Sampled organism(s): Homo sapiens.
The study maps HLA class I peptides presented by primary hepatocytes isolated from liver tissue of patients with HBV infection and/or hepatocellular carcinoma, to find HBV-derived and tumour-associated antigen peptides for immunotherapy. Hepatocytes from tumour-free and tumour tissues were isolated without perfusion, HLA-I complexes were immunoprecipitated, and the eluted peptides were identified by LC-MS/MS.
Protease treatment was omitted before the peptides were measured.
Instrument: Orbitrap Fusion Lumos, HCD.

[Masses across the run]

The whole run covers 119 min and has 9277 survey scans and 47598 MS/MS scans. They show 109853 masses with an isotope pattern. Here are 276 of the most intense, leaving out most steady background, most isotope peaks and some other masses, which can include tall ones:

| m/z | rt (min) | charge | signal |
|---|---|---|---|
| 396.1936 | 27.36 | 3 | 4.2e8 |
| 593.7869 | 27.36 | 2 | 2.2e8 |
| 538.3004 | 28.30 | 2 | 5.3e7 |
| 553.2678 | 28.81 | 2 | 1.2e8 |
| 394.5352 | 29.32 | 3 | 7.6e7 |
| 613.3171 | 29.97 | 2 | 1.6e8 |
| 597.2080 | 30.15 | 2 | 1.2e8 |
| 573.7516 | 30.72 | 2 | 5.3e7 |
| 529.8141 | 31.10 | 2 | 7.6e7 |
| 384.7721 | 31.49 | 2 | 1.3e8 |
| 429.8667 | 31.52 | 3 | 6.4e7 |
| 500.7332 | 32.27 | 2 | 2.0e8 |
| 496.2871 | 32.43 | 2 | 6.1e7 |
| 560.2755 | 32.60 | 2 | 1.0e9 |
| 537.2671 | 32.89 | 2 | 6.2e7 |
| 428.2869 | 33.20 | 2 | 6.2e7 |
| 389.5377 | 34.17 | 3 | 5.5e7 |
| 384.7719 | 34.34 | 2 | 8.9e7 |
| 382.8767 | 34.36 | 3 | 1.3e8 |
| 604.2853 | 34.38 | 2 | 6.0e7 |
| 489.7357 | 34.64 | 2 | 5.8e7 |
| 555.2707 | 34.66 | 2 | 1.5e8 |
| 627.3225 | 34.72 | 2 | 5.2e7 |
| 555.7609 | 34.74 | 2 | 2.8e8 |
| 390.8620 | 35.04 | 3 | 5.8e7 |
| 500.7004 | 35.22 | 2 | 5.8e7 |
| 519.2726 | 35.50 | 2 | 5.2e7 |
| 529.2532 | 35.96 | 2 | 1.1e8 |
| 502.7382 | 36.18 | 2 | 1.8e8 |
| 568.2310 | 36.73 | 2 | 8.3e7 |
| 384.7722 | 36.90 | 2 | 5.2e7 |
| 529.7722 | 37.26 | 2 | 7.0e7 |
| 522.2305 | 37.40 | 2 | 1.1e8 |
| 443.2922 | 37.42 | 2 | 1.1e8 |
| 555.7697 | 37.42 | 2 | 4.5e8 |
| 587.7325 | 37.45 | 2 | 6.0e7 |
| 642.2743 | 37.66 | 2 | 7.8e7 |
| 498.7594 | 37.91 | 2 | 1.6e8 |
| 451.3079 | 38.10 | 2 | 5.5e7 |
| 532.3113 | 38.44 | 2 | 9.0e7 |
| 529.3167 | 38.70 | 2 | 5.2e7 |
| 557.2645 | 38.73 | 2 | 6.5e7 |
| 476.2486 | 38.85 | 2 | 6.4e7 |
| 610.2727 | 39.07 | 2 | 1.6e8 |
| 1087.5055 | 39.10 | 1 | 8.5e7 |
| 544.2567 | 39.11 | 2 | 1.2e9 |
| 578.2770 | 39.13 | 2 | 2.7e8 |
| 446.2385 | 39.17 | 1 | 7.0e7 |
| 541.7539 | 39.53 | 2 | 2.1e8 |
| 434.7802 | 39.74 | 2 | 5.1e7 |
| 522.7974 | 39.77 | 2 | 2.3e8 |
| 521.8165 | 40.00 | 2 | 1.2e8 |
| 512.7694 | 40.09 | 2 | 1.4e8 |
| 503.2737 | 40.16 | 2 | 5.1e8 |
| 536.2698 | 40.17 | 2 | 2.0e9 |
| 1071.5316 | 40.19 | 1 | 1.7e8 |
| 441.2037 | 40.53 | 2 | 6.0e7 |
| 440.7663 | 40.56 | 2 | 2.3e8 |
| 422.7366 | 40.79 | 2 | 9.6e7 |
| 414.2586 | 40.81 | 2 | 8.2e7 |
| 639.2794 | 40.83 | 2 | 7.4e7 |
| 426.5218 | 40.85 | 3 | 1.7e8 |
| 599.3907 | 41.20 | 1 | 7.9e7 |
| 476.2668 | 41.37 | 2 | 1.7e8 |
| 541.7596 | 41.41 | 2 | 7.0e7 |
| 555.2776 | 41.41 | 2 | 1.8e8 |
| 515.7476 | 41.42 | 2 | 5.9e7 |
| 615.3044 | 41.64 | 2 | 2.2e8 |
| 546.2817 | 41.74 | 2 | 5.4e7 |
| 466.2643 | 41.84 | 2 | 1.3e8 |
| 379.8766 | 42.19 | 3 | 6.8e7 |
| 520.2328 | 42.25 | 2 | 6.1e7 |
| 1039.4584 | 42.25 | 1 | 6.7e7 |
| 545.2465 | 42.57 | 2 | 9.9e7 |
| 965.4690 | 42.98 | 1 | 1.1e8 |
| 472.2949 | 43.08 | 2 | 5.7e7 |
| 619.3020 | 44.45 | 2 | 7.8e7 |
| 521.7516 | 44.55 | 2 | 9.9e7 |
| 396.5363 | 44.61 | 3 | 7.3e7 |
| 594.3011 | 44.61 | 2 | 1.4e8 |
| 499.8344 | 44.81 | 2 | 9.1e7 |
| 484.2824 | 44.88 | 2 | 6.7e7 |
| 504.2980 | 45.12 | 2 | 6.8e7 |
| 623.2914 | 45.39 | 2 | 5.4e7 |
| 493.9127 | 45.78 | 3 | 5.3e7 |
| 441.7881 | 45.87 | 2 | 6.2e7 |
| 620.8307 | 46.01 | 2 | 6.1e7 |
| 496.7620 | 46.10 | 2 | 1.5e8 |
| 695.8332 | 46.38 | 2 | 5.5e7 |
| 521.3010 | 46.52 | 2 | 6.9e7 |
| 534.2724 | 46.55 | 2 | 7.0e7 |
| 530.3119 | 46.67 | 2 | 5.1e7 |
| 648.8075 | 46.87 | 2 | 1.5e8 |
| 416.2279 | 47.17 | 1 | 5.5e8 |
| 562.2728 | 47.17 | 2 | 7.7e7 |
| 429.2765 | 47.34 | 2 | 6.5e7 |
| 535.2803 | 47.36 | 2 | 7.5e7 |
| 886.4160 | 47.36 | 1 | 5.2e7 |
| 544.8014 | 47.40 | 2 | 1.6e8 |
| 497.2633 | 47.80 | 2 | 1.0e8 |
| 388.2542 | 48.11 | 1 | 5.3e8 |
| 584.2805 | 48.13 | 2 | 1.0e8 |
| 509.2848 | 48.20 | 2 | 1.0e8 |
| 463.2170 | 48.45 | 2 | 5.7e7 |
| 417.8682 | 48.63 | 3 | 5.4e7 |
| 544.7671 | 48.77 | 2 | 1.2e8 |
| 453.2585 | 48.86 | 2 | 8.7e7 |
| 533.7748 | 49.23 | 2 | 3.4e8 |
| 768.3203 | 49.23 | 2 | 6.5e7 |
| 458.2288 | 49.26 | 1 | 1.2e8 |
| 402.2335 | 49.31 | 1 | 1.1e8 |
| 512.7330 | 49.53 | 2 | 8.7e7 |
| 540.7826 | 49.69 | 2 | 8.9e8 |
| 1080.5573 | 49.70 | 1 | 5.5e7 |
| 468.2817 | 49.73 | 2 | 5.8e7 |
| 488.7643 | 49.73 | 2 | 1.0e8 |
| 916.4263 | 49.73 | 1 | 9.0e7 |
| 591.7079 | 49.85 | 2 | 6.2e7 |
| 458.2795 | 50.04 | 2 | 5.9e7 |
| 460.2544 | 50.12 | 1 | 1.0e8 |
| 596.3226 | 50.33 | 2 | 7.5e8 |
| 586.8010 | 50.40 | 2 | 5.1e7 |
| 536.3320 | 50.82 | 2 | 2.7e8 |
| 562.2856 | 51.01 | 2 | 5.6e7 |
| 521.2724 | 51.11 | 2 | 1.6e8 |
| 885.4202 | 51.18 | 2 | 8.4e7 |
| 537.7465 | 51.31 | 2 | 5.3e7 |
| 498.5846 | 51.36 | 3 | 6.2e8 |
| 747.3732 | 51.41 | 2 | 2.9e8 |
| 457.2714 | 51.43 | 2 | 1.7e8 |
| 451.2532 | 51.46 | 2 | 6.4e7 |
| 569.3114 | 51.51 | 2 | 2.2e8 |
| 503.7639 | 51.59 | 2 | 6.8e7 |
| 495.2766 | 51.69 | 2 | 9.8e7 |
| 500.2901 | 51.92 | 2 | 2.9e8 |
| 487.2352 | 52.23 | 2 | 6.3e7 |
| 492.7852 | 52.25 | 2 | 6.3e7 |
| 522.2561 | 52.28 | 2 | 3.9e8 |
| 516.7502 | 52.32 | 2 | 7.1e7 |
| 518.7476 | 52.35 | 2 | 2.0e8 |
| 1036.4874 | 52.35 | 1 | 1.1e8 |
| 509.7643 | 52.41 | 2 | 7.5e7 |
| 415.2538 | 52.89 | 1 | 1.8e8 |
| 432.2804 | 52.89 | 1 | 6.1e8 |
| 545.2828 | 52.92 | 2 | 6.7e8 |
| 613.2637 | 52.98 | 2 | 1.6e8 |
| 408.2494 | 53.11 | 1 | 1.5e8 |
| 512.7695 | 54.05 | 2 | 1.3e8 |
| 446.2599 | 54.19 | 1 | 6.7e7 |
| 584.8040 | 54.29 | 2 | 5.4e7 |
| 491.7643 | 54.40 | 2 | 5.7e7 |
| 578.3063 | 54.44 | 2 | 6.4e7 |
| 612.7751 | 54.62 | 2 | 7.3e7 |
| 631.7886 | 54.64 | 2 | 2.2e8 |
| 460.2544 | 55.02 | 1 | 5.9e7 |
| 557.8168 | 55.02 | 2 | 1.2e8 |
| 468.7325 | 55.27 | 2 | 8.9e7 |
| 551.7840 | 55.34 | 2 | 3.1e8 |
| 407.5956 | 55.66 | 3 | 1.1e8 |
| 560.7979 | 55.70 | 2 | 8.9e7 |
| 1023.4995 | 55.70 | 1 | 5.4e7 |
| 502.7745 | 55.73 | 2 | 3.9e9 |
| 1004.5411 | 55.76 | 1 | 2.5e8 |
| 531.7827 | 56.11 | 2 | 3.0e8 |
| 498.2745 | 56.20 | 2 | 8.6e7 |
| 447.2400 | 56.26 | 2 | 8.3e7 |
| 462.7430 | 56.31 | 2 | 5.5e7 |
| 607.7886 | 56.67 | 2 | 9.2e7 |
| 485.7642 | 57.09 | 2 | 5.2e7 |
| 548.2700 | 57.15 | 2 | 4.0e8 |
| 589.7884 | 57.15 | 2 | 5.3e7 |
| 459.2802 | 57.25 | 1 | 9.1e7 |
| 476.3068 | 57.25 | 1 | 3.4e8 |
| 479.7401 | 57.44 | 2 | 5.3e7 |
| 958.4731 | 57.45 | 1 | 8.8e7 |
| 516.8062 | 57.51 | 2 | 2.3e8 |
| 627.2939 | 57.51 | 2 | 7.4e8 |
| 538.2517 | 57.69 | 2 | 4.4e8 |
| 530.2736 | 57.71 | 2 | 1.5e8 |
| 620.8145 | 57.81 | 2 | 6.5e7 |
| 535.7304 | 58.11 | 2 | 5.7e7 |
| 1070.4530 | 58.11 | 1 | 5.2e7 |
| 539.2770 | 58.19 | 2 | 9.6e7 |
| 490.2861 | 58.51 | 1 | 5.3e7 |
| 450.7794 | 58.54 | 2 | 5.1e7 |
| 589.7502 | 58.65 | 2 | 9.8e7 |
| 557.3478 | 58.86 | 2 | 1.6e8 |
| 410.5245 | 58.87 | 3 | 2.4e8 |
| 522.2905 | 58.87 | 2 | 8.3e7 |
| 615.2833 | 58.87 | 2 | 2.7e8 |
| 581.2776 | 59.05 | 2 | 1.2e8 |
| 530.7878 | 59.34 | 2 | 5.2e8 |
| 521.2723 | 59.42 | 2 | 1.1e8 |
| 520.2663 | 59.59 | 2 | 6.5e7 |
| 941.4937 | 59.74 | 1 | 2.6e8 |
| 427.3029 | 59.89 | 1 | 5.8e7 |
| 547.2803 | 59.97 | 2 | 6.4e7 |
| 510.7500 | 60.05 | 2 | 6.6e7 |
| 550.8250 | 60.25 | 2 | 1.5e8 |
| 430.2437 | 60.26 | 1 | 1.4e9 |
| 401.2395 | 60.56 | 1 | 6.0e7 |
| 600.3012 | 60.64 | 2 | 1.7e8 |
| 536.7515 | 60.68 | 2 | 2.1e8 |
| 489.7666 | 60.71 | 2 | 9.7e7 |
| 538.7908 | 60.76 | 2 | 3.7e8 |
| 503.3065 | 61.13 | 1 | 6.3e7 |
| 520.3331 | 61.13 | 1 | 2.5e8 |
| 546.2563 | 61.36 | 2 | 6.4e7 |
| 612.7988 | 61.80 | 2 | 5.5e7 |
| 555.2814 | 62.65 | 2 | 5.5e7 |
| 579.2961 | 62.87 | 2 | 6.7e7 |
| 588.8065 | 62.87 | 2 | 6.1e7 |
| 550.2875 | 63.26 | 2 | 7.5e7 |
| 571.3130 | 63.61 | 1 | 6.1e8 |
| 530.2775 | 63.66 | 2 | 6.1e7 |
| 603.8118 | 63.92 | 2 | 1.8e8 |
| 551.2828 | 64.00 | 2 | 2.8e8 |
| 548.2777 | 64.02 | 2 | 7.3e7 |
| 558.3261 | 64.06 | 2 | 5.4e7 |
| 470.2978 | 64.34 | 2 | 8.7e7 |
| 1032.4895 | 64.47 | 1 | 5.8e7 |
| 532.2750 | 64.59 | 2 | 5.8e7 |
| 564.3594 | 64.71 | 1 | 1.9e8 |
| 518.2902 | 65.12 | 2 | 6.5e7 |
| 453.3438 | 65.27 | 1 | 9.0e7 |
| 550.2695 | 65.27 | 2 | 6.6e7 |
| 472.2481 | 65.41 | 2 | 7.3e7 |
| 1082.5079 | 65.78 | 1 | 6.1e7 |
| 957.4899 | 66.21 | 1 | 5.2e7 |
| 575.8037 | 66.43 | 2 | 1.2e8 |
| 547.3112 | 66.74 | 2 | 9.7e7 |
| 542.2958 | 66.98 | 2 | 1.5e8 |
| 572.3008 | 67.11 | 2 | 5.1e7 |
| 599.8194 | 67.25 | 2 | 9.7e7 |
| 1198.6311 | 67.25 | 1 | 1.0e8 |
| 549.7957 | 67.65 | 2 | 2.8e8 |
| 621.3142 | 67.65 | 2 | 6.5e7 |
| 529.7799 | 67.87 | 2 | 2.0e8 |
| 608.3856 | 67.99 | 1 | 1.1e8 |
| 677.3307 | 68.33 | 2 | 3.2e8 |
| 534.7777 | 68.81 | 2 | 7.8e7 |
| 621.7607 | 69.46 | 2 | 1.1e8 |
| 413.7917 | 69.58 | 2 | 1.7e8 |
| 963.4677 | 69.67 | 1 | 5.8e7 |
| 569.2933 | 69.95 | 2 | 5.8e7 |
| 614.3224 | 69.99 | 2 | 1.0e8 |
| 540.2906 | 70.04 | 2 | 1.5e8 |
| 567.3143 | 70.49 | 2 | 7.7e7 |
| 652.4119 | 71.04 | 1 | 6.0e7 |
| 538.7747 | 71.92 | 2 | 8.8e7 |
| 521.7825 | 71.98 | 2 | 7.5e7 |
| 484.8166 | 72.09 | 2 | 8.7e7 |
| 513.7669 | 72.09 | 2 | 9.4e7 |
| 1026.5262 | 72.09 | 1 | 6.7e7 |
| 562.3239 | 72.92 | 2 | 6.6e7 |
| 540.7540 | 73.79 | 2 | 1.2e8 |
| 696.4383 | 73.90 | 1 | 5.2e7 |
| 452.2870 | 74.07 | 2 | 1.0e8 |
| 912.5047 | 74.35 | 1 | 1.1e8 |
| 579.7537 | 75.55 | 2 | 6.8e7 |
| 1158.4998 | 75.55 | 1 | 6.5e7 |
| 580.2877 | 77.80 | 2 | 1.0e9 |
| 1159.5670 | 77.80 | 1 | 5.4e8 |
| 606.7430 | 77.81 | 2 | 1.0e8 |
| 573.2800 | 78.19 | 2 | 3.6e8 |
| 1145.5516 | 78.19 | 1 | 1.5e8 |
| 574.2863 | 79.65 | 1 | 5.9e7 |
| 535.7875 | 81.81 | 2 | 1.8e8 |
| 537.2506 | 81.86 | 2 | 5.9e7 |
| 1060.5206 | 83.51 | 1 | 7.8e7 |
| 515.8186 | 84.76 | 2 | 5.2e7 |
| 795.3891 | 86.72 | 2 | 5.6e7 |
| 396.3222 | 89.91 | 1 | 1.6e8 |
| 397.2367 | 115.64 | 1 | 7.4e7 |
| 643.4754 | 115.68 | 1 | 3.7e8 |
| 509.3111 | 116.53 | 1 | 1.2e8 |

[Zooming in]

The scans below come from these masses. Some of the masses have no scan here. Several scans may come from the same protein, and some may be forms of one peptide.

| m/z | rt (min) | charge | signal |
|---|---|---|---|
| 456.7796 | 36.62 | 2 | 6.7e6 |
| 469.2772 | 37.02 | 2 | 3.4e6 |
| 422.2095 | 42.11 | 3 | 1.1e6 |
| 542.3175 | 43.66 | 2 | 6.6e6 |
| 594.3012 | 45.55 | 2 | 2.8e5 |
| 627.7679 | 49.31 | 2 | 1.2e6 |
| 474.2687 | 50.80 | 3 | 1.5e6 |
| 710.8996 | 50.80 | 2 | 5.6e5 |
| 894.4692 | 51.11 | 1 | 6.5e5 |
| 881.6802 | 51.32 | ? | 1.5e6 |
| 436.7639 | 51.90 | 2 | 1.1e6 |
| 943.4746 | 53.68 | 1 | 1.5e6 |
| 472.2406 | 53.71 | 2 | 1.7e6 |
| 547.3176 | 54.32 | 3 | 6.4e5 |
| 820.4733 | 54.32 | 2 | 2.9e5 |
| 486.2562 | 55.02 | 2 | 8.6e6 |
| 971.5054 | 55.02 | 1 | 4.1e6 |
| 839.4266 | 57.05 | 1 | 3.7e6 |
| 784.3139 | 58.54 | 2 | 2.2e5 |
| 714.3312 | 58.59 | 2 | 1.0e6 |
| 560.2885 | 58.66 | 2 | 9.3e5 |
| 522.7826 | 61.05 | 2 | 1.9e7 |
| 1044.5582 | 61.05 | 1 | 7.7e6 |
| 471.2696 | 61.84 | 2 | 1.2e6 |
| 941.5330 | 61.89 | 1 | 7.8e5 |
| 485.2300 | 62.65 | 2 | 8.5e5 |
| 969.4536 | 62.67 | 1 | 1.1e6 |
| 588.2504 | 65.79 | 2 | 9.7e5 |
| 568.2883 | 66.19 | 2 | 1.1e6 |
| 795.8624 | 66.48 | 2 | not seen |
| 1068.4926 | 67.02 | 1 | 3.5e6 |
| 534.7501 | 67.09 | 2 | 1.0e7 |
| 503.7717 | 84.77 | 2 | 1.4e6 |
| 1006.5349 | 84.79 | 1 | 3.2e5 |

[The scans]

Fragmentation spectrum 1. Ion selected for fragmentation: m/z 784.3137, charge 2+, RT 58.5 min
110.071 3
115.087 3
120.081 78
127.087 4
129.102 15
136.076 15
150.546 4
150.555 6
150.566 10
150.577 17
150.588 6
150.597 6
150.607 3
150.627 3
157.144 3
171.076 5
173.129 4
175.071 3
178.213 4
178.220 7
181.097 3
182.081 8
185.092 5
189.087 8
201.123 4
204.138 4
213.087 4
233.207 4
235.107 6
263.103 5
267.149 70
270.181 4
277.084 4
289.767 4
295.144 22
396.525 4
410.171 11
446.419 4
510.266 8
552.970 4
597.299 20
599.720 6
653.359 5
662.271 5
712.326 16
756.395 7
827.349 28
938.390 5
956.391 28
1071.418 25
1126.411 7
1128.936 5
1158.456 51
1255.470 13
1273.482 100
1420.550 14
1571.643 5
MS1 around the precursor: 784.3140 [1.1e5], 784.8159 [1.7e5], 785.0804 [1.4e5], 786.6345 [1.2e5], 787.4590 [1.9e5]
Possible identities:
* FFDSDEDDSTSRF | 99%
Peak labels:
ion	m/z
y11	1273.482
immonium F	120.081
a2	267.149
y10	1158.456
y8	956.391
y7	827.349
y9	1071.418
b2	295.144
y5	597.299
y6	712.326
y12	1420.550
y11-H2O	1255.470
b3	410.171
ST internal	189.087
y4	510.266
FD-CO internal	235.107
ST-H2O internal	171.076
y8-H2O	938.390
FD internal	263.103

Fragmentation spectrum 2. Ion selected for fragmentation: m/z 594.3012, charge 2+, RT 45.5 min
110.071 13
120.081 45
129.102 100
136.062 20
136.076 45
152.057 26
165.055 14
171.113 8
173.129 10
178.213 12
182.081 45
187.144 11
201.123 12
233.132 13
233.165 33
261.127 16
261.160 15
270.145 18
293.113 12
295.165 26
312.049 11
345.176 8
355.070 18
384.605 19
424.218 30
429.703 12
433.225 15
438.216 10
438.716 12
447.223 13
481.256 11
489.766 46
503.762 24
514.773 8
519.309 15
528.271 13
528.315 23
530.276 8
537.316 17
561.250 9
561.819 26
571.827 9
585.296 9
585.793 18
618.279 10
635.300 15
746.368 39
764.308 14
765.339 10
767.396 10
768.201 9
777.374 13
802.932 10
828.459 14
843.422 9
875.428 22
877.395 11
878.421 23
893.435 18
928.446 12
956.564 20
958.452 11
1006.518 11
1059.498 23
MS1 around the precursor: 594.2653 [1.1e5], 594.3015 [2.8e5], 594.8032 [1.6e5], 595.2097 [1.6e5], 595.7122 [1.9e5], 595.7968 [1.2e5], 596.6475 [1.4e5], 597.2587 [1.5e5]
Possible identities:
* KTDTDGKFLY | 99%
Peak labels:
ion	m/z
y1	182.081
immonium F	120.081
immonium Y	136.076
b7	746.368
y2	295.165
b9++	503.762
y9	1059.498
b8-H2O	875.428
p-NH3++	585.793
b8	893.435
b8++	447.223
b9	1006.518
y8	958.452
b8-H2O++	438.216
p-H2O++	585.296
y7	843.422
b5	561.250
b3	345.176

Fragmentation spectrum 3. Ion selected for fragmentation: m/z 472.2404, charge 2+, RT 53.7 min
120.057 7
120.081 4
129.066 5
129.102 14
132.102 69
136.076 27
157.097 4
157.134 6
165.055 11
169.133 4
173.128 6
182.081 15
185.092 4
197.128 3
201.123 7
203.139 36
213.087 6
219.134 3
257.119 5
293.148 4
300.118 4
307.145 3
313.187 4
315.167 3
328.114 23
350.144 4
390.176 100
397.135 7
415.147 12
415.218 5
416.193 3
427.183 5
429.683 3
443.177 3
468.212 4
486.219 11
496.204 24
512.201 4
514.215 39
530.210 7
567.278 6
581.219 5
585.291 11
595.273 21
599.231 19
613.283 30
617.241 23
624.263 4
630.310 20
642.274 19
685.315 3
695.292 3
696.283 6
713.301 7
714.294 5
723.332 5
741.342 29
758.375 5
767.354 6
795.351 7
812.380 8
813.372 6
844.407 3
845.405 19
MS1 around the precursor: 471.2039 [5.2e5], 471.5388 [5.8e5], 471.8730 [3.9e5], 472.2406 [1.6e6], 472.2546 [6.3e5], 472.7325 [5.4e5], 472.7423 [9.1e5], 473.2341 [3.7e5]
Possible identities:
* VPDDSVQAL | 99%
Peak labels:
ion	m/z
y1	132.102
b5	514.215
y2	203.139
b6	613.283
b7	741.342
b5-H2O	496.204
PDD internal	328.114
b6-H2O	595.273
PDDSVQ internal	642.274
PDDS internal	415.147
a5	486.219
a6	585.291
b8	812.380
b8-NH3	795.351
b4	427.183
b7-H2O	723.332
a2	169.133
y3-H2O	313.187
b2	197.128
y8	844.407
SVQ internal	315.167

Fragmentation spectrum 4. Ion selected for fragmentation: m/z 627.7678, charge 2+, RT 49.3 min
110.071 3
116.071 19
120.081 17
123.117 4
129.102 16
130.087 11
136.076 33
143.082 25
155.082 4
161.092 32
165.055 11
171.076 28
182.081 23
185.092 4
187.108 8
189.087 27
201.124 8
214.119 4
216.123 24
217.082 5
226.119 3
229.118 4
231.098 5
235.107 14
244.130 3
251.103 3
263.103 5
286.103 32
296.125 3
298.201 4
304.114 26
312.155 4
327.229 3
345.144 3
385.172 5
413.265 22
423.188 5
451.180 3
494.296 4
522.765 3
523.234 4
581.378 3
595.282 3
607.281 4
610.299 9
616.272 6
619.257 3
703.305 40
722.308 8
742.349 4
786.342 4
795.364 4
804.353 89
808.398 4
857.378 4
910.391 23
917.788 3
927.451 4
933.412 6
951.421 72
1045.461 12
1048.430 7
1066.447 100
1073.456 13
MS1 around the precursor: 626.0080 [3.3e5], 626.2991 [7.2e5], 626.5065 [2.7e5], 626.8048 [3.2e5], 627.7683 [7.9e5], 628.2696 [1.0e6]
Possible identities:
* STDFTSRDYY | 99%
Peak labels:
ion	m/z
y8	1066.447
y6	804.353
y7	951.421
y5	703.305
immonium Y	136.076
a2	161.092
b3-H2O	286.103
b2-H2O	171.076
b2	189.087
b3	304.114
b8	910.391
y1	182.081
immonium F	120.081
DF-CO internal	235.107
b9	1073.456
a9	1045.461
y8-H2O	1048.430
y4	616.272
y7-H2O	933.412
TD internal	217.082
a4	423.188
DF internal	263.103
y6-H2O	786.342
b7	795.364
y2	345.144
b4	451.180
p-NH3++	619.257

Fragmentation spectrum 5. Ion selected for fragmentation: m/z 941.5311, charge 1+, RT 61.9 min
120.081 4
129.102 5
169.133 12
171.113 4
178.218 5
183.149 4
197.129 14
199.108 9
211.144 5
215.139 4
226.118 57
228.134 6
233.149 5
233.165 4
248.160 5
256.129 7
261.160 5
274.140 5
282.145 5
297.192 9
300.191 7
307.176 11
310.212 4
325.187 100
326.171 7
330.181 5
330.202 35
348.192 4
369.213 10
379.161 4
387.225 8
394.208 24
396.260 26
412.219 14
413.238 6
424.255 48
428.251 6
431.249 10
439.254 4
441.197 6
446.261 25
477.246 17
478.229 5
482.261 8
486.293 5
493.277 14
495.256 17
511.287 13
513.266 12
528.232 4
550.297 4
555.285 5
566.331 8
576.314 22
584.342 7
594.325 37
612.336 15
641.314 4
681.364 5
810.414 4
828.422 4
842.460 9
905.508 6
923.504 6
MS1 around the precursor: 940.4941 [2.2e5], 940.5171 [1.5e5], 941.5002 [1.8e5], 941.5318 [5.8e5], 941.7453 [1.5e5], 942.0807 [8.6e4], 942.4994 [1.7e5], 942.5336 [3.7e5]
Possible identities:
* VPQVSTPTL | 99%
Peak labels:
ion	m/z
b3	325.187
PQ internal	226.118
b4	424.255
b6-H2O	594.325
y3	330.202
a4	396.260
b6	612.336
b5-H2O	493.277
PQVS internal	412.219
b2	197.129
b5	511.287
a2	169.133
PQVST internal	513.266
y4	431.249
TP internal	199.108
y8	842.460
a3	297.192
a6	584.342
y4-H2O	413.238
QV internal	228.134
y2	233.149
y2-H2O	215.139
TP-CO internal	171.113

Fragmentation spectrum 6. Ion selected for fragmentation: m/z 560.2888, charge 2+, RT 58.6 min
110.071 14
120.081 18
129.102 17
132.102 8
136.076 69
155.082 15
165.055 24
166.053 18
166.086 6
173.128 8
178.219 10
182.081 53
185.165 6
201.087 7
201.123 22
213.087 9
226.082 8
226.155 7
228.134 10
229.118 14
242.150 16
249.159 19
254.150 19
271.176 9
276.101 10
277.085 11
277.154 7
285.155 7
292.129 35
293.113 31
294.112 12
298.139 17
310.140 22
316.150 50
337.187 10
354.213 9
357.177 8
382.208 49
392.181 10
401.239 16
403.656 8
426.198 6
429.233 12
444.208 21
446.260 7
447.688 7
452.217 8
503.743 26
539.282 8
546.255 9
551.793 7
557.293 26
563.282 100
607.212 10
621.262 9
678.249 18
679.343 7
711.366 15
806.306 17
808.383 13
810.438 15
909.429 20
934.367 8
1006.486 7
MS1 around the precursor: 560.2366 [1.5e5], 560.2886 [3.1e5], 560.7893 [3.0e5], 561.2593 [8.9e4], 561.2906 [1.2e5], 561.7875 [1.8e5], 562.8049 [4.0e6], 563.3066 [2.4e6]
Possible identities:
* LSDLQPGVQY | 99%
Peak labels:
ion	m/z
y5	563.282
immonium Y	136.076
y1	182.081
b3	316.150
QPGV internal	382.208
y2-H2O	292.129
y2-NH3	293.113
b5	557.293
b2	201.123
y2	310.140
SDLQ internal	444.208
PGV internal	254.150
b3-H2O	298.139
a4	401.239
LQ internal	242.150
b7	711.366
PG internal	155.082
b8	810.438
DL internal	229.118
b4	429.233
y3-NH3	392.181
VQ internal	228.134
y5-NH3	546.255
DLQ internal	357.177
a2	173.128
b5-H2O	539.282
y9	1006.486
GVQ internal	285.155

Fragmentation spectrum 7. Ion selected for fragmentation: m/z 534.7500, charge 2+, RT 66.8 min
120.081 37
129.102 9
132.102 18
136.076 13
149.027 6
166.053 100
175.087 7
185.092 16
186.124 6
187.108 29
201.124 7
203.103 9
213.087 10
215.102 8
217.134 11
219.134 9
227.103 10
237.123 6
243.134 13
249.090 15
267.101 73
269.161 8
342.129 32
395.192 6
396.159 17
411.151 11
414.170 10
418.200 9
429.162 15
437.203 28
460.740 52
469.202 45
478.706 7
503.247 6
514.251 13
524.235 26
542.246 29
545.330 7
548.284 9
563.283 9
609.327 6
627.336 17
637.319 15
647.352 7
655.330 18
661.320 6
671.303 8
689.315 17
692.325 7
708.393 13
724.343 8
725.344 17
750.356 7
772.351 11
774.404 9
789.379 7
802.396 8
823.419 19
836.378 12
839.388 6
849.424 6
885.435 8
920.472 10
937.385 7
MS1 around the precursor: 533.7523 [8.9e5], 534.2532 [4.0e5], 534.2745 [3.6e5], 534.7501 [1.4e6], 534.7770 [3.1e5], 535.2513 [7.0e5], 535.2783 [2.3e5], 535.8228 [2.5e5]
Possible identities:
* IPEDSIFTM[+15.9949] | 98%
Peak labels:
ion	m/z
y1	166.053
y2	267.101
immonium F	120.081
PED internal	342.129
b5	542.246
b4-H2O	437.203
b5-H2O	524.235
b6	655.330
PEDSIF internal	689.315
y3-H2O	396.159
a6	627.336
y2-H2O	249.090
PEDS internal	429.162
b6-H2O	637.319
a5	514.251
y3	414.170
y2-CH4SO	203.103
a7	774.404
b8-H2O	885.435
b7	802.396

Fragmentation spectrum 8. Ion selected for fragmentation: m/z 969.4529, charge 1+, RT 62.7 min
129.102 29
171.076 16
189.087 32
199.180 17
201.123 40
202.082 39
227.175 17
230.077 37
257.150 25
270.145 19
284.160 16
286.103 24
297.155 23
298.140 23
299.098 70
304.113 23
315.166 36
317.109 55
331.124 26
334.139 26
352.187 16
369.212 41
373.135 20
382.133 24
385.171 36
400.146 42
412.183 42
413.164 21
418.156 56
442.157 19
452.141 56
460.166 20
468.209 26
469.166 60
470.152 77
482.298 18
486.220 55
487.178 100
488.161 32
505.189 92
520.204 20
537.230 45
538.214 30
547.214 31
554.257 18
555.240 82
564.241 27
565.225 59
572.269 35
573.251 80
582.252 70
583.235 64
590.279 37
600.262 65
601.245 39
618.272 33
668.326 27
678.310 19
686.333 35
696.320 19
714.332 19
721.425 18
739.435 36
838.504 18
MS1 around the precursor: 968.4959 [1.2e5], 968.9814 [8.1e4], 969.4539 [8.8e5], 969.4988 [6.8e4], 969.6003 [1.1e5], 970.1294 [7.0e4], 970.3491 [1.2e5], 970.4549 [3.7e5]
Possible identities:
* STDNSLLGY | 99%
Peak labels:
ion	m/z
b5-H2O	487.178
b5	505.189
DNS-H2O internal	299.098
b6-H2O	600.262
b4	418.156
DNS internal	317.109
b4-H2O	400.146
b6-NH3	601.245
a6	590.279
NSL internal	315.166
b6	618.272
b5-NH3	488.161
b2	189.087
TDN internal	331.124
NSL-H2O internal	297.155
b3	304.113
b7-NH3	714.332
y3	352.187

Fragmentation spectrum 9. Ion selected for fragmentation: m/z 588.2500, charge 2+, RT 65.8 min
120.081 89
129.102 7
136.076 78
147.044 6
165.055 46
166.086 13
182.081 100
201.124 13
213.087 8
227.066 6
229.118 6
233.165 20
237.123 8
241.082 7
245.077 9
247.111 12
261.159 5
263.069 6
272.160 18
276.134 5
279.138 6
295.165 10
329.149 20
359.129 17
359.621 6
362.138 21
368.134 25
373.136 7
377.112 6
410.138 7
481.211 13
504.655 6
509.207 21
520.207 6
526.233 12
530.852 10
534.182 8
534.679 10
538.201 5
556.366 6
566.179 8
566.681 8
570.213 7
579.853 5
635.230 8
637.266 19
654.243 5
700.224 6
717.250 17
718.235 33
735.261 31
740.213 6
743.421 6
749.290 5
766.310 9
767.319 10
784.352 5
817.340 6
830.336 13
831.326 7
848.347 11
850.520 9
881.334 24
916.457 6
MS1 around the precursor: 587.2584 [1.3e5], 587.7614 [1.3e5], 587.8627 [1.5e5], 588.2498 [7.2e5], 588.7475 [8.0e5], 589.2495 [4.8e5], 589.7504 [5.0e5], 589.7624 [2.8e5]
Possible identities:
* VM[+15.9949]DFQEDLY | 99%
Peak labels:
ion	m/z
y1	182.081
immonium F	120.081
immonium Y	136.076
b7	881.334
b4	509.207
b3	362.138
b5	637.266
a4	481.211
DL-CO internal	201.124
b2	247.111
y2	295.165
ED internal	245.077
b6	766.310
M[+15.9949]DF internal	410.138
QED internal	373.136
DFQE internal	520.207
M[+15.9949]D internal	263.069
DL internal	229.118
b7-CH4SO	817.340
ED-H2O internal	227.066
FQ internal	276.134

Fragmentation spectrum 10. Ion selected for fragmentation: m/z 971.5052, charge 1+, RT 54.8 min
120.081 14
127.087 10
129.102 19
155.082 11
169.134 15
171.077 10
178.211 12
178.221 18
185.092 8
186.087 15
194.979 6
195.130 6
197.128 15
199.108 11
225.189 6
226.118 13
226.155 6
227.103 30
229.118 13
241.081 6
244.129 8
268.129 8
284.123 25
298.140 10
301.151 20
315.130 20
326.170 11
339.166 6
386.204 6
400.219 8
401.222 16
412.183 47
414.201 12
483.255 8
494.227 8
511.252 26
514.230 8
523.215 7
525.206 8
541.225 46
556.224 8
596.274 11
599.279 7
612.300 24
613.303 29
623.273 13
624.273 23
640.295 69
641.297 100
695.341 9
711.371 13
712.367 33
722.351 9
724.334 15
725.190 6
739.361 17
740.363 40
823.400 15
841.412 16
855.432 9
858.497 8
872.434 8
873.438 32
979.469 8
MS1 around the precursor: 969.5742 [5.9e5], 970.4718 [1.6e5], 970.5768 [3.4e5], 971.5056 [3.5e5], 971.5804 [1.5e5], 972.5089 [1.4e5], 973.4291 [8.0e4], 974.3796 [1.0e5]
Possible identities:
* VPEGQEVTL | 95%
Peak labels:
ion	m/z
b6	640.295
b5	511.252
a6	612.300
b7	739.361
b2	197.128
a2	169.134
a7	711.371
b6-NH3	623.273
b3	326.170
y8	872.434
b5-NH3	494.227
a5	483.255

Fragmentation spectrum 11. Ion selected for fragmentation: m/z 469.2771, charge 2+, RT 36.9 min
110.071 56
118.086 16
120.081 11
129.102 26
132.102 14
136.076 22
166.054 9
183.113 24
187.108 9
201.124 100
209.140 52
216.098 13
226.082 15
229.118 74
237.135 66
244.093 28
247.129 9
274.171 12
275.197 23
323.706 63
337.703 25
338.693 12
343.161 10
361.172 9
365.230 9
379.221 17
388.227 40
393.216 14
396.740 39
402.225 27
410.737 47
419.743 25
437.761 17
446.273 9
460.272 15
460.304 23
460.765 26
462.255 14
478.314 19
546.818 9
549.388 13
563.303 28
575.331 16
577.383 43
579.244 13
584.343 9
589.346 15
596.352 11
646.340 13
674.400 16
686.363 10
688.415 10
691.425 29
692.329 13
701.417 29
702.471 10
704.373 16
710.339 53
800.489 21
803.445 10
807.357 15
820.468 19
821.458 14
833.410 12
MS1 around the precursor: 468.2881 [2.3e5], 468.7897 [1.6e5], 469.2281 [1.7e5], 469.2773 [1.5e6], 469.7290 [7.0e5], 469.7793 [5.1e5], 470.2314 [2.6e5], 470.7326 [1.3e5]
Possible identities:
* HVKLVNEV | 99%
Peak labels:
ion	m/z
y2-H2O	229.118
b2	237.135
immonium H	110.071
a2	209.140
b7++	410.737
b5	577.383
y6	701.417
b6	691.425
NE internal	244.093
b7-NH3++	402.225
p-NH3++	460.765
b6-NH3++	337.703
b4-H2O	460.304
y7	800.489
b7	820.468
b4	478.314
y1	118.086
b6-NH3	674.400
NE-H2O internal	226.082
p-H2O++	460.272
a5	549.388
NE-CO internal	216.098
y3-H2O	343.161
b7-NH3	803.445
y3	361.172
y2	247.129
b3	365.230

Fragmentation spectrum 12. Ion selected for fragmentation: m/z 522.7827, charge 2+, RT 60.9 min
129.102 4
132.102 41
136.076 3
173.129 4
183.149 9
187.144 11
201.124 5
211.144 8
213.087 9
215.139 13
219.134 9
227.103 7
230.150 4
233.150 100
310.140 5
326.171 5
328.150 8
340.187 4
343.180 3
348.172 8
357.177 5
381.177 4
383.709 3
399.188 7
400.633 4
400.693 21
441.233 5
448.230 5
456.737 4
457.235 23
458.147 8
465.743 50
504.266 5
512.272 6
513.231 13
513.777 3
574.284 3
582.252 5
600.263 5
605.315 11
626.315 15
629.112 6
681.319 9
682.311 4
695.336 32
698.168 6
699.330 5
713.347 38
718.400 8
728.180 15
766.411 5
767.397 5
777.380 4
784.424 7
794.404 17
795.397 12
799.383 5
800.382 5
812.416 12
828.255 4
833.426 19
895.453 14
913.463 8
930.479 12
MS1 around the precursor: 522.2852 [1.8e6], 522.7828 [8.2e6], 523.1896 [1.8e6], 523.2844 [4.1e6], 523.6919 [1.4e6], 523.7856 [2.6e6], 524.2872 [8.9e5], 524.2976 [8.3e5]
Possible identities:
* LPETANSVTL | 98%
Peak labels:
ion	m/z
y2	233.150
y1	132.102
b7	713.347
b7-H2O	695.336
b8-H2O	794.404
b6	626.315
b9-H2O	895.453
PETAN internal	513.231
y2-H2O	215.139
b8	812.416
a2	183.149
b9	913.463
PET internal	328.150
b2	211.144
PE internal	227.103
a8	784.424
PETA internal	399.188
b5	512.272
PETANS internal	600.263
PET-H2O internal	310.140
VT internal	201.124
b4	441.233
b3	340.187
VT-CO internal	173.129
p-H2O++	513.777

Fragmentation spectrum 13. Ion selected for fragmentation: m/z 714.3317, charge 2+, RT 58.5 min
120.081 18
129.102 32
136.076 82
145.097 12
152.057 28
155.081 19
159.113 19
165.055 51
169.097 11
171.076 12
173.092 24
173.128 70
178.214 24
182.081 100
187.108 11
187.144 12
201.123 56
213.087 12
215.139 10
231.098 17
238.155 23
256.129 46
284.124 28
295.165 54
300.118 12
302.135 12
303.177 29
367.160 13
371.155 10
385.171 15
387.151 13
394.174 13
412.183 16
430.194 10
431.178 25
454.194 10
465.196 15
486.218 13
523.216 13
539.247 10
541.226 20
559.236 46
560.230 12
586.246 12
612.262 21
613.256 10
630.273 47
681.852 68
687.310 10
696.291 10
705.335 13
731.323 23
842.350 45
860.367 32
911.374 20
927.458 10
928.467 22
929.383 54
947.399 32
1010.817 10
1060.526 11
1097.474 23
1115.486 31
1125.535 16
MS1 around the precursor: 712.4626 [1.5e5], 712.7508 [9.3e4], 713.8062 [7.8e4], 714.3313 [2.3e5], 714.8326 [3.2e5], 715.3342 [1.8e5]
Possible identities:
* ATEEQATESVSLY | 99%
Peak labels:
ion	m/z
y1	182.081
immonium Y	136.076
SL-CO internal	173.128
SL internal	201.123
y2	295.165
b9-H2O	929.383
b6	630.273
b5	559.236
b8-H2O	842.350
b9	947.399
b8	860.367
b11-H2O	1115.486
b3-H2O	284.124
b4	431.178
b2	173.092
b7	731.323
b6-H2O	612.262
b5-H2O	541.226
b2-H2O	155.081
SV-CO internal	159.113
TE internal	231.098
EEQ internal	387.151
TE-H2O internal	213.087
b3	302.135
a2	145.097
SV-H2O internal	169.097
SV internal	187.108
EQAT internal	430.194

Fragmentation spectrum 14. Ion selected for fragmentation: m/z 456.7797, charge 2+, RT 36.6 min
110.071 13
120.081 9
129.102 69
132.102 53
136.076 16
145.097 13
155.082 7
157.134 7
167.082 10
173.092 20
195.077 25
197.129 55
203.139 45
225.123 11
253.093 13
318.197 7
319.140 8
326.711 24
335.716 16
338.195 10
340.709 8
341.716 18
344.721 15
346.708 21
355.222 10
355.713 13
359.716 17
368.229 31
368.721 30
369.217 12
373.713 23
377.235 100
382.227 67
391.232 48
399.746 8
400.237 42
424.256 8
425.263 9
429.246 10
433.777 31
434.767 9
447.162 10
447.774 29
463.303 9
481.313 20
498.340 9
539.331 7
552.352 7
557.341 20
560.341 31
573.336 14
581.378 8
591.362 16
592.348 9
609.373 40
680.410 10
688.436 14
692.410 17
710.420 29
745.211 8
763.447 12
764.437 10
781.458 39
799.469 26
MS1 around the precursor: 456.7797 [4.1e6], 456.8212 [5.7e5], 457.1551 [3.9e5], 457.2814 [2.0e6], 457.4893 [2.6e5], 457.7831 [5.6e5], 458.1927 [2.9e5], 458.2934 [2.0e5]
Possible identities:
* [-17.0265]-QIKKQTAL | 99%
Peak labels:
ion	m/z
b7-H2O++	382.227
a2	197.129
y1	132.102
b7++	391.232
y2	203.139
b5	609.373
b7	781.458
y5	560.341
b6	710.420
p-H2O++	447.774
b6-H2O++	346.708
b4	481.313
TA internal	173.092
b6-H2O	692.410
b5-H2O	591.362
y6-H2O++	335.716
y6++	344.721
y6	688.436
b6++	355.713
TA-CO internal	145.097
b7-H2O	763.447
b2	225.123
b7-NH3	764.437
KQTA internal	429.246
b4-H2O	463.303
b5-NH3	592.348
IKKQ internal	498.340
a5	581.378
TA-H2O internal	155.082

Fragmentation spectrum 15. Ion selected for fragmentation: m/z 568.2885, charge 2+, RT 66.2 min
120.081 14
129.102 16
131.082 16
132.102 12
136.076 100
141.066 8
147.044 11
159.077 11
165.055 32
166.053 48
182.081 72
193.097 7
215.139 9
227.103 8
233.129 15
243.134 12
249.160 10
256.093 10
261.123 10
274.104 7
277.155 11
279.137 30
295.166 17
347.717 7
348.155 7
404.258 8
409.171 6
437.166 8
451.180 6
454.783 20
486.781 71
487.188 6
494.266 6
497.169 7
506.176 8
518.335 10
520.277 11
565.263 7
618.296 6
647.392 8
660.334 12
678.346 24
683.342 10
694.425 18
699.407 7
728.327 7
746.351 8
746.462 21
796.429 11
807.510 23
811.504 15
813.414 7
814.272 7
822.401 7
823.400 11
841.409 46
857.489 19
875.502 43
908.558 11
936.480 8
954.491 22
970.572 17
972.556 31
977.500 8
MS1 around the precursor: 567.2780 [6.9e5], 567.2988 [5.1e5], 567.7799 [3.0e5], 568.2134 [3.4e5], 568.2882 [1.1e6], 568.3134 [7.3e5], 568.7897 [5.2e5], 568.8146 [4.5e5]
Possible identities:
* GTDYKIYLY | 99%
Peak labels:
ion	m/z
immonium Y	136.076
y1	182.081
b7	841.409
b6	678.346
b8	954.491
y2	295.166
a2	131.082
b6-H2O	660.334
DYKI internal	520.277
y2-H2O	277.155
b2	159.077
b7-H2O	823.400
KIYL internal	518.335
b3-H2O	256.093
b8-H2O	936.480
b2-H2O	141.066
y7	977.500
b4	437.166
y5	699.407
a7	813.414
b5	565.263
b3	274.104
a4	409.171
Further peaks fit a co-eluting peptide: YPEVRIVLM[+15.9949]/2 at m/z 568.31, with y1 166.053, b2 261.123, y2 279.137, y5 647.392, y6 746.462, b7 857.489, y7 875.502, b8 970.572, y8 972.556

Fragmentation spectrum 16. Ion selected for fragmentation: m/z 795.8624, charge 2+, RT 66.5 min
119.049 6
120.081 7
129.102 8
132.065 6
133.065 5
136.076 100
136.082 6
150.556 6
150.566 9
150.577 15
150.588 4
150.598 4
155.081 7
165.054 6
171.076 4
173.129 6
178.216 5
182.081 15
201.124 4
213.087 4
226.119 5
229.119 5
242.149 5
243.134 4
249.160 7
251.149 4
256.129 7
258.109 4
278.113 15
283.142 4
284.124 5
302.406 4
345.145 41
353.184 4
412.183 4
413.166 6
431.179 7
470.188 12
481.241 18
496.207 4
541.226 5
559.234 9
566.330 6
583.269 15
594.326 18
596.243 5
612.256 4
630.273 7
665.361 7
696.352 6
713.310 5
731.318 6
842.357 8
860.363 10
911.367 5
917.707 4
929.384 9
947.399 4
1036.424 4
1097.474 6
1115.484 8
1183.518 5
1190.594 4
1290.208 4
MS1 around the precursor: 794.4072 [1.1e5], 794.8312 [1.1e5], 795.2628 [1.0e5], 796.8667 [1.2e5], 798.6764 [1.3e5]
Against scan 13, this peptide measures about 163.06 Da heavier. Shared peaks include that scan's b4, b5, b6, b7, b8, b9 and y1.
Possible identities:
* ATEEQATESVSLYY | 99%
Peak labels:
ion	m/z
immonium Y	136.076
y2	345.145
y1	182.081
b8	860.363
b9-H2O	929.384
b5	559.234
b8-H2O	842.357
b11-H2O	1115.484
b6	630.273
b4	431.179
b2-H2O	155.081
SL-CO internal	173.129
b7	731.318
b4-H2O	413.166
b3-H2O	284.124
b5-H2O	541.226
b7-H2O	713.310
b9	947.399
EQ internal	258.109
SL internal	201.124
b6-H2O	612.256

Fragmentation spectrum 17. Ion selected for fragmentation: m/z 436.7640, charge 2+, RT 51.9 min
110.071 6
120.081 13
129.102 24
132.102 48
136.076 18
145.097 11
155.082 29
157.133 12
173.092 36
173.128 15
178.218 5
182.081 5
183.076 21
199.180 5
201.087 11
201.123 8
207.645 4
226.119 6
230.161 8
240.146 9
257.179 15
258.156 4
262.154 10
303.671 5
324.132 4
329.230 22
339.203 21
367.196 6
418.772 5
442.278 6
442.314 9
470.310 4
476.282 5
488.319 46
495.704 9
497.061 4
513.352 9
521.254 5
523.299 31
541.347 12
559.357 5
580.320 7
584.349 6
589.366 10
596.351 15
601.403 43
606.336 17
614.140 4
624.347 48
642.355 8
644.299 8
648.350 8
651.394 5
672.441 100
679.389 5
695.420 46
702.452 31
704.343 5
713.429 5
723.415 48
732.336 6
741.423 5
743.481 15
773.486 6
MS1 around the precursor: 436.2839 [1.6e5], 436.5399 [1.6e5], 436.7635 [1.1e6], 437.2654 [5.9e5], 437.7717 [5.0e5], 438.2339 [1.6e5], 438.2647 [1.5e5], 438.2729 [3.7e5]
Possible identities:
* EAAIRTVI | 99%
Peak labels:
ion	m/z
y6	672.441
y1	132.102
b7-H2O	723.415
b6-H2O	624.347
y4	488.319
y5	601.403
a2	173.092
b5-H2O	523.299
b2-H2O	183.076
TV-CO internal	173.128
y7	743.481
b2	201.087
b5-H2O++	262.154
RT-H2O internal	240.146
RT-CO internal	230.161
b6	642.355
TV internal	201.123
b4-H2O	367.196
AIRT internal	442.278
b7	741.423
a7	713.429
y4-H2O	470.310
RT internal	258.156

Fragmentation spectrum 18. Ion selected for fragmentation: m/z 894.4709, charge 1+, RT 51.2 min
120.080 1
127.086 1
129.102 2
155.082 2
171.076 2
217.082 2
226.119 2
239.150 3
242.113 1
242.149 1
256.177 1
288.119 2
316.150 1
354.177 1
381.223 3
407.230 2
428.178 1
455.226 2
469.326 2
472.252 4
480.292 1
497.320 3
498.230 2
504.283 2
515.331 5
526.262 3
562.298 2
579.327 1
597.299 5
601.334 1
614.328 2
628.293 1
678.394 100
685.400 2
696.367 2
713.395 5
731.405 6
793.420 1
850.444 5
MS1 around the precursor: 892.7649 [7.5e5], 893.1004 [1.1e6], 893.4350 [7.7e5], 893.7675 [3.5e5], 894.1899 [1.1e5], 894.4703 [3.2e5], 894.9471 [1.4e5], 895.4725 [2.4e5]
Possible identities:
* TDVRAAVY | 99%
Peak labels:
ion	m/z
y6	678.394
b6-NH3	597.299
b7	713.395
b4	472.252
b5-NH3	526.262
a7	685.400
b6	614.328
b4-NH3	455.226
b2	217.082
b7-NH3	696.367
y5-NH3	562.298
VR internal	256.177
y5	579.327
b3	316.150
AAV internal	242.149
y7	793.420

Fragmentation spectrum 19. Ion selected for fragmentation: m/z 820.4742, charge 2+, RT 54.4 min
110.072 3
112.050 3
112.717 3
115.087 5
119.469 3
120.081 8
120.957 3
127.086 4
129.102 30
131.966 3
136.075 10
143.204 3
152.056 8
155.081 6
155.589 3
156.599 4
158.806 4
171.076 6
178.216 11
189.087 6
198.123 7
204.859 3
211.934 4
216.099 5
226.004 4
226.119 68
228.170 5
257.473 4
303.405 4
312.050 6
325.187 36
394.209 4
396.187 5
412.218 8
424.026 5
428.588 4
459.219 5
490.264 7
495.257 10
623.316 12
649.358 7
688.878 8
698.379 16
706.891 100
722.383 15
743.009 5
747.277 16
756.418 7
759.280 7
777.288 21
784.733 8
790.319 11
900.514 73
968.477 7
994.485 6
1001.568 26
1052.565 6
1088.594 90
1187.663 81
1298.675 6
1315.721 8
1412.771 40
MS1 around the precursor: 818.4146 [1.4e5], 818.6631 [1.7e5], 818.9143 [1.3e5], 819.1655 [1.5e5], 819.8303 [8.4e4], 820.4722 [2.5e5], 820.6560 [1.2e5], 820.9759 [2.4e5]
Possible identities:
* KVPQVSTPTLVEVSR | 99%
Peak labels:
ion	m/z
y13++	706.891
y10	1088.594
y11	1187.663
y8	900.514
PQ internal	226.119
y13	1412.771
VPQ internal	325.187
y9	1001.568
y13-NH3++	698.379
PQVS internal	412.218
y12	1315.721
PQ-CO internal	198.123
y4	490.264
y14++	756.418
y12-H2O++	649.358
ST-H2O internal	171.076
ST internal	189.087
b2	228.170

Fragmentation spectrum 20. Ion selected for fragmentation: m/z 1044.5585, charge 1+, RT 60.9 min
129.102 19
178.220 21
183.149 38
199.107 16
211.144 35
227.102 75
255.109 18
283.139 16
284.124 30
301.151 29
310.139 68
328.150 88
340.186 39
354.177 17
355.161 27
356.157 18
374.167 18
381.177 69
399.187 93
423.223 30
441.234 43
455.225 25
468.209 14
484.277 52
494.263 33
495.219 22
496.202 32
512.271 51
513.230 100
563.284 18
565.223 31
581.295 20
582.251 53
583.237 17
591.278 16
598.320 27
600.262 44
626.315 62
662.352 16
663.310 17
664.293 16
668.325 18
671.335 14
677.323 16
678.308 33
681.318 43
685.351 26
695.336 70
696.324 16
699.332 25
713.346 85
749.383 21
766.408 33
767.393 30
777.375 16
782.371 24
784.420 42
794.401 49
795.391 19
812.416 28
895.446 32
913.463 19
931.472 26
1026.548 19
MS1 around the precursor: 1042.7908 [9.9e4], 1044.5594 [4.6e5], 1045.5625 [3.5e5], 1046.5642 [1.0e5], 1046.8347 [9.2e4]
The same neutral mass as scan 12, in a different charge state and at about the same time. The peaks in common include that scan's b2, b3, b4, b5, b6, b7, b8 and b9.
Possible identities:
* LPETANSVTL | 99%
Peak labels:
ion	m/z
PETAN internal	513.230
PETA internal	399.187
PET internal	328.150
b7	713.346
b7-H2O	695.336
PET-H2O internal	310.139
b6	626.315
a5	484.277
b5	512.271
b8-H2O	794.401
PETANS internal	600.262
b4	441.234
a8	784.420
b3	340.186
a2	183.149
b2	211.144
b5-H2O	494.263
b9-H2O	895.446
NSV internal	301.151
b8	812.416
a6	598.320
y9	931.472
a7	685.351
p-H2O	1026.548
b8-NH3	795.391
b9	913.463
TANS internal	374.167
NSV-H2O internal	283.139
b7-NH3	696.324

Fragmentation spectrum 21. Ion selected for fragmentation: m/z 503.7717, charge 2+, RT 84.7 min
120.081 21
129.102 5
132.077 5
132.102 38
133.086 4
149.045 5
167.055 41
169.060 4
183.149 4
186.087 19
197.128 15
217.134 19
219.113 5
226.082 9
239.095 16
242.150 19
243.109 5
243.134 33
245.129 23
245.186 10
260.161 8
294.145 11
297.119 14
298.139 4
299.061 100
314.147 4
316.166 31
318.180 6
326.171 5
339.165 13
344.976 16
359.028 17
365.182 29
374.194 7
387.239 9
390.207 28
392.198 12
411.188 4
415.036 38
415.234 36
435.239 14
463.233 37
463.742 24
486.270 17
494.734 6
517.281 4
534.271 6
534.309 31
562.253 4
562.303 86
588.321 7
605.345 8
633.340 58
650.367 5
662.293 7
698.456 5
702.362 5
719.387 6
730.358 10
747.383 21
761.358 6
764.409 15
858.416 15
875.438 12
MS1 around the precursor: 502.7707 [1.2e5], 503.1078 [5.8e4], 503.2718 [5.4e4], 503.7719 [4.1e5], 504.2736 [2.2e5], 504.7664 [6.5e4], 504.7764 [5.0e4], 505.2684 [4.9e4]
Possible identities:
* FPFAVANQL | 98%
Peak labels:
ion	m/z
b5	562.303
b6	633.340
y1	132.102
b4	463.233
PFAV internal	415.234
y2-NH3	243.134
PFA internal	316.166
a5	534.309
b2	245.129
b7	747.383
immonium F	120.081
a2	217.134
y2-H2O	242.150
PFAVA internal	486.270
b8-NH3	858.416
a4	435.239
b8	875.438
b3	392.198
b7-NH3	730.358
y2	260.161
a6	605.345
a7	719.387
FAV internal	318.180
ANQ internal	314.147

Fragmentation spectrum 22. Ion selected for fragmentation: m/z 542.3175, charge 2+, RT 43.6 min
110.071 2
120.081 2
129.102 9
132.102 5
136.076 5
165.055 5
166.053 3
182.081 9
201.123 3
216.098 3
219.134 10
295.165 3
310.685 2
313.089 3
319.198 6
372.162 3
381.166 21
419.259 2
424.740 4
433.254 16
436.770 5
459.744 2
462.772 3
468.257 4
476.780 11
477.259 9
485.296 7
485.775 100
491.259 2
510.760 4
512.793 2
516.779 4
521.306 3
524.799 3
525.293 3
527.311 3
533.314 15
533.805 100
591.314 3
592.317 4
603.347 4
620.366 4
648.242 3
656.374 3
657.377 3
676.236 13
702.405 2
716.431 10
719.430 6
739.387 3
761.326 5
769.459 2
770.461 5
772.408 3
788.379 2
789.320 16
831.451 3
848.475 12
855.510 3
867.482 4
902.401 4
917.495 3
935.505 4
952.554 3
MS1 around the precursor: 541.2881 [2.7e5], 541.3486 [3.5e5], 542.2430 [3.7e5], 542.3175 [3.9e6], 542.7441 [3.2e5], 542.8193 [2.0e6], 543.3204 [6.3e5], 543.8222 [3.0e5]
Possible identities:
* NPRIRVESL | 99%
Peak labels:
ion	m/z
p-NH3++	533.805
b7++	433.254
p-H2O++	533.314
b7-NH3	848.475
y8-NH3++	476.780
y2	219.134
y6	716.431
y8++	485.296
b6-NH3	719.430
b5++	319.198
y1	132.102
y7++	436.770
b5-NH3	620.366
b7-NH3++	424.740
b8-NH3	935.505
y5	603.347
b8-NH3++	468.257
y2-H2O	201.123
y7-NH3	855.510
y8-NH3	952.554
b5-NH3++	310.685

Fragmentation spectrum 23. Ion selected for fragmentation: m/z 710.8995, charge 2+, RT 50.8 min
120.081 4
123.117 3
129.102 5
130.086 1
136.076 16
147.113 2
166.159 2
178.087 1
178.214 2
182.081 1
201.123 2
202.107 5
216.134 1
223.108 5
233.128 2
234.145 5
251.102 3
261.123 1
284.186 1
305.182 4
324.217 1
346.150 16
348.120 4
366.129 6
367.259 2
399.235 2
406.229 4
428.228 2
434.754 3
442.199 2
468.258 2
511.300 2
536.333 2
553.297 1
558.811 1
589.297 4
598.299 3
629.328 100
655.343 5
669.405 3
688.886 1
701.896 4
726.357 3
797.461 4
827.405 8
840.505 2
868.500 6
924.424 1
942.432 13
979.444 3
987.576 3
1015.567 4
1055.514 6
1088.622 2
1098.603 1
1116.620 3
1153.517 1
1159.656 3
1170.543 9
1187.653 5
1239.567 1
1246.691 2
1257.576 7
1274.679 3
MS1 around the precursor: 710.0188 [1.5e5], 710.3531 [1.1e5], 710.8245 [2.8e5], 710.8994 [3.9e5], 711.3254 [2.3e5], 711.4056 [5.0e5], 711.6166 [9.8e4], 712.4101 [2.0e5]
Possible identities:
* GRAITGIQAFTASK | 99%
Peak labels:
ion	m/z
b13-NH3++	629.328
b9	868.500
b12	1187.653
y1-H2O	129.102
y2	234.145
b10	1015.567
p-H2O++	701.896
y4	406.229
y3	305.182
b8	797.461
immonium F	120.081
b9++	434.754
b13	1274.679
b7	669.405
a10	987.576
b11	1116.620
a12	1159.656
y1	147.113
b8++	399.235
a9	840.505
a13	1246.691
a11	1088.622
y2-H2O	216.134
b11++	558.811
y1-NH3	130.086
y5	553.297
b11-H2O	1098.603

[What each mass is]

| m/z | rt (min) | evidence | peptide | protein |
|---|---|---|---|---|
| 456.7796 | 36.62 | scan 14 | [-17.0265]-QIKKQTAL | ALB |
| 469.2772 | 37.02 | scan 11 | HVKLVNEV | ALB |
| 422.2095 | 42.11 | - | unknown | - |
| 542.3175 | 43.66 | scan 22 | NPRIRVESL | DHX15 |
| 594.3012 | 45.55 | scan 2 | KTDTDGKFLY | AMBP |
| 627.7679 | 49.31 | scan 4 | STDFTSRDYY | DHX15 |
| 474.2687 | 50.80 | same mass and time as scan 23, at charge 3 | GRAITGIQAFTASK | GCDH |
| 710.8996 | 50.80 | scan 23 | GRAITGIQAFTASK | GCDH |
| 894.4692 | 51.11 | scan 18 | TDVRAAVY | FN1 |
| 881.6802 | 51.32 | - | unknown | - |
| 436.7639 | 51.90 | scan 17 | EAAIRTVI | DHX15 |
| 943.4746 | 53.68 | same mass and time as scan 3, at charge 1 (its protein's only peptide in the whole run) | VPDDSVQAL | AGO4 (rests on one peptide) |
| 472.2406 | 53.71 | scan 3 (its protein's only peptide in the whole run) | VPDDSVQAL | AGO4 (rests on one peptide) |
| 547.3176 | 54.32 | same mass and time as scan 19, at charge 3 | KVPQVSTPTLVEVSR | ALB |
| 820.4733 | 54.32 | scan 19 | KVPQVSTPTLVEVSR | ALB |
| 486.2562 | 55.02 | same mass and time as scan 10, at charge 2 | VPEGQEVTL | CDHR5 |
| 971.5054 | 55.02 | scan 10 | VPEGQEVTL | CDHR5 |
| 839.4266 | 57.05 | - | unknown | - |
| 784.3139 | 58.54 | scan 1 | FFDSDEDDSTSRF | DVL3 |
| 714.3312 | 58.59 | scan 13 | ATEEQATESVSLY | TRAM1 |
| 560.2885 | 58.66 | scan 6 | LSDLQPGVQY | FN1 |
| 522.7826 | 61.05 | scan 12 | LPETANSVTL | FN1 |
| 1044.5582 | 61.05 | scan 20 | LPETANSVTL | FN1 |
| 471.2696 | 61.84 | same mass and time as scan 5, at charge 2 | VPQVSTPTL | ALB |
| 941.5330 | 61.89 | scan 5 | VPQVSTPTL | ALB |
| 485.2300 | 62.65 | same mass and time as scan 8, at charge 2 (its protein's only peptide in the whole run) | STDNSLLGY | PARD6B (rests on one peptide) |
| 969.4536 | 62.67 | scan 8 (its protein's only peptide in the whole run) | STDNSLLGY | PARD6B (rests on one peptide) |
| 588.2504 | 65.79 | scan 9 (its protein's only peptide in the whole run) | VM[+15.9949]DFQEDLY | AMIGO1 (rests on one peptide) |
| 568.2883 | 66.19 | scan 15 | GTDYKIYLY | FN1 |
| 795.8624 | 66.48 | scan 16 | ATEEQATESVSLYY | TRAM1 |
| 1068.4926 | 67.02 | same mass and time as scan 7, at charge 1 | IPEDSIFTM[+15.9949] | AMBP |
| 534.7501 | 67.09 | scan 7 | IPEDSIFTM[+15.9949] | AMBP |
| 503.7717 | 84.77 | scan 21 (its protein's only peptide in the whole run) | FPFAVANQL | EIF2AK1 (rests on one peptide) |
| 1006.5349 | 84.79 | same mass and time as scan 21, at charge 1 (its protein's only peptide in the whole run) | FPFAVANQL | EIF2AK1 (rests on one peptide) |

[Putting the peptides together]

- Scans 2 and 7: 2 peptides of Protein AMBP (AMBP, P02760). These scans cover residues 100-109 and 174-182 of its 352 residues.
- Scans 4, 17 and 22: 3 peptides of ATP-dependent RNA helicase DHX15 (DHX15, O43143). These scans cover residues 333-340, 448-456 and 677-686 of its 795 residues.
- Scans 5, 11, 14 and 19: 4 peptides of Albumin (ALB, P02768). These scans cover residues 63-70, 438-452 and 546-553 of its 609 residues.
- Scans 6, 12, 15, 18 and 20: 4 peptides of Fibronectin (FN1, P02751). These scans cover residues 287-294, 858-876 and 1967-1975 of its 2477 residues.
- Scans 13 and 16: 2 peptides of Translocating chain-associated membrane protein 1 (TRAM1, Q15629). These scans cover residues 61-74 of its 374 residues.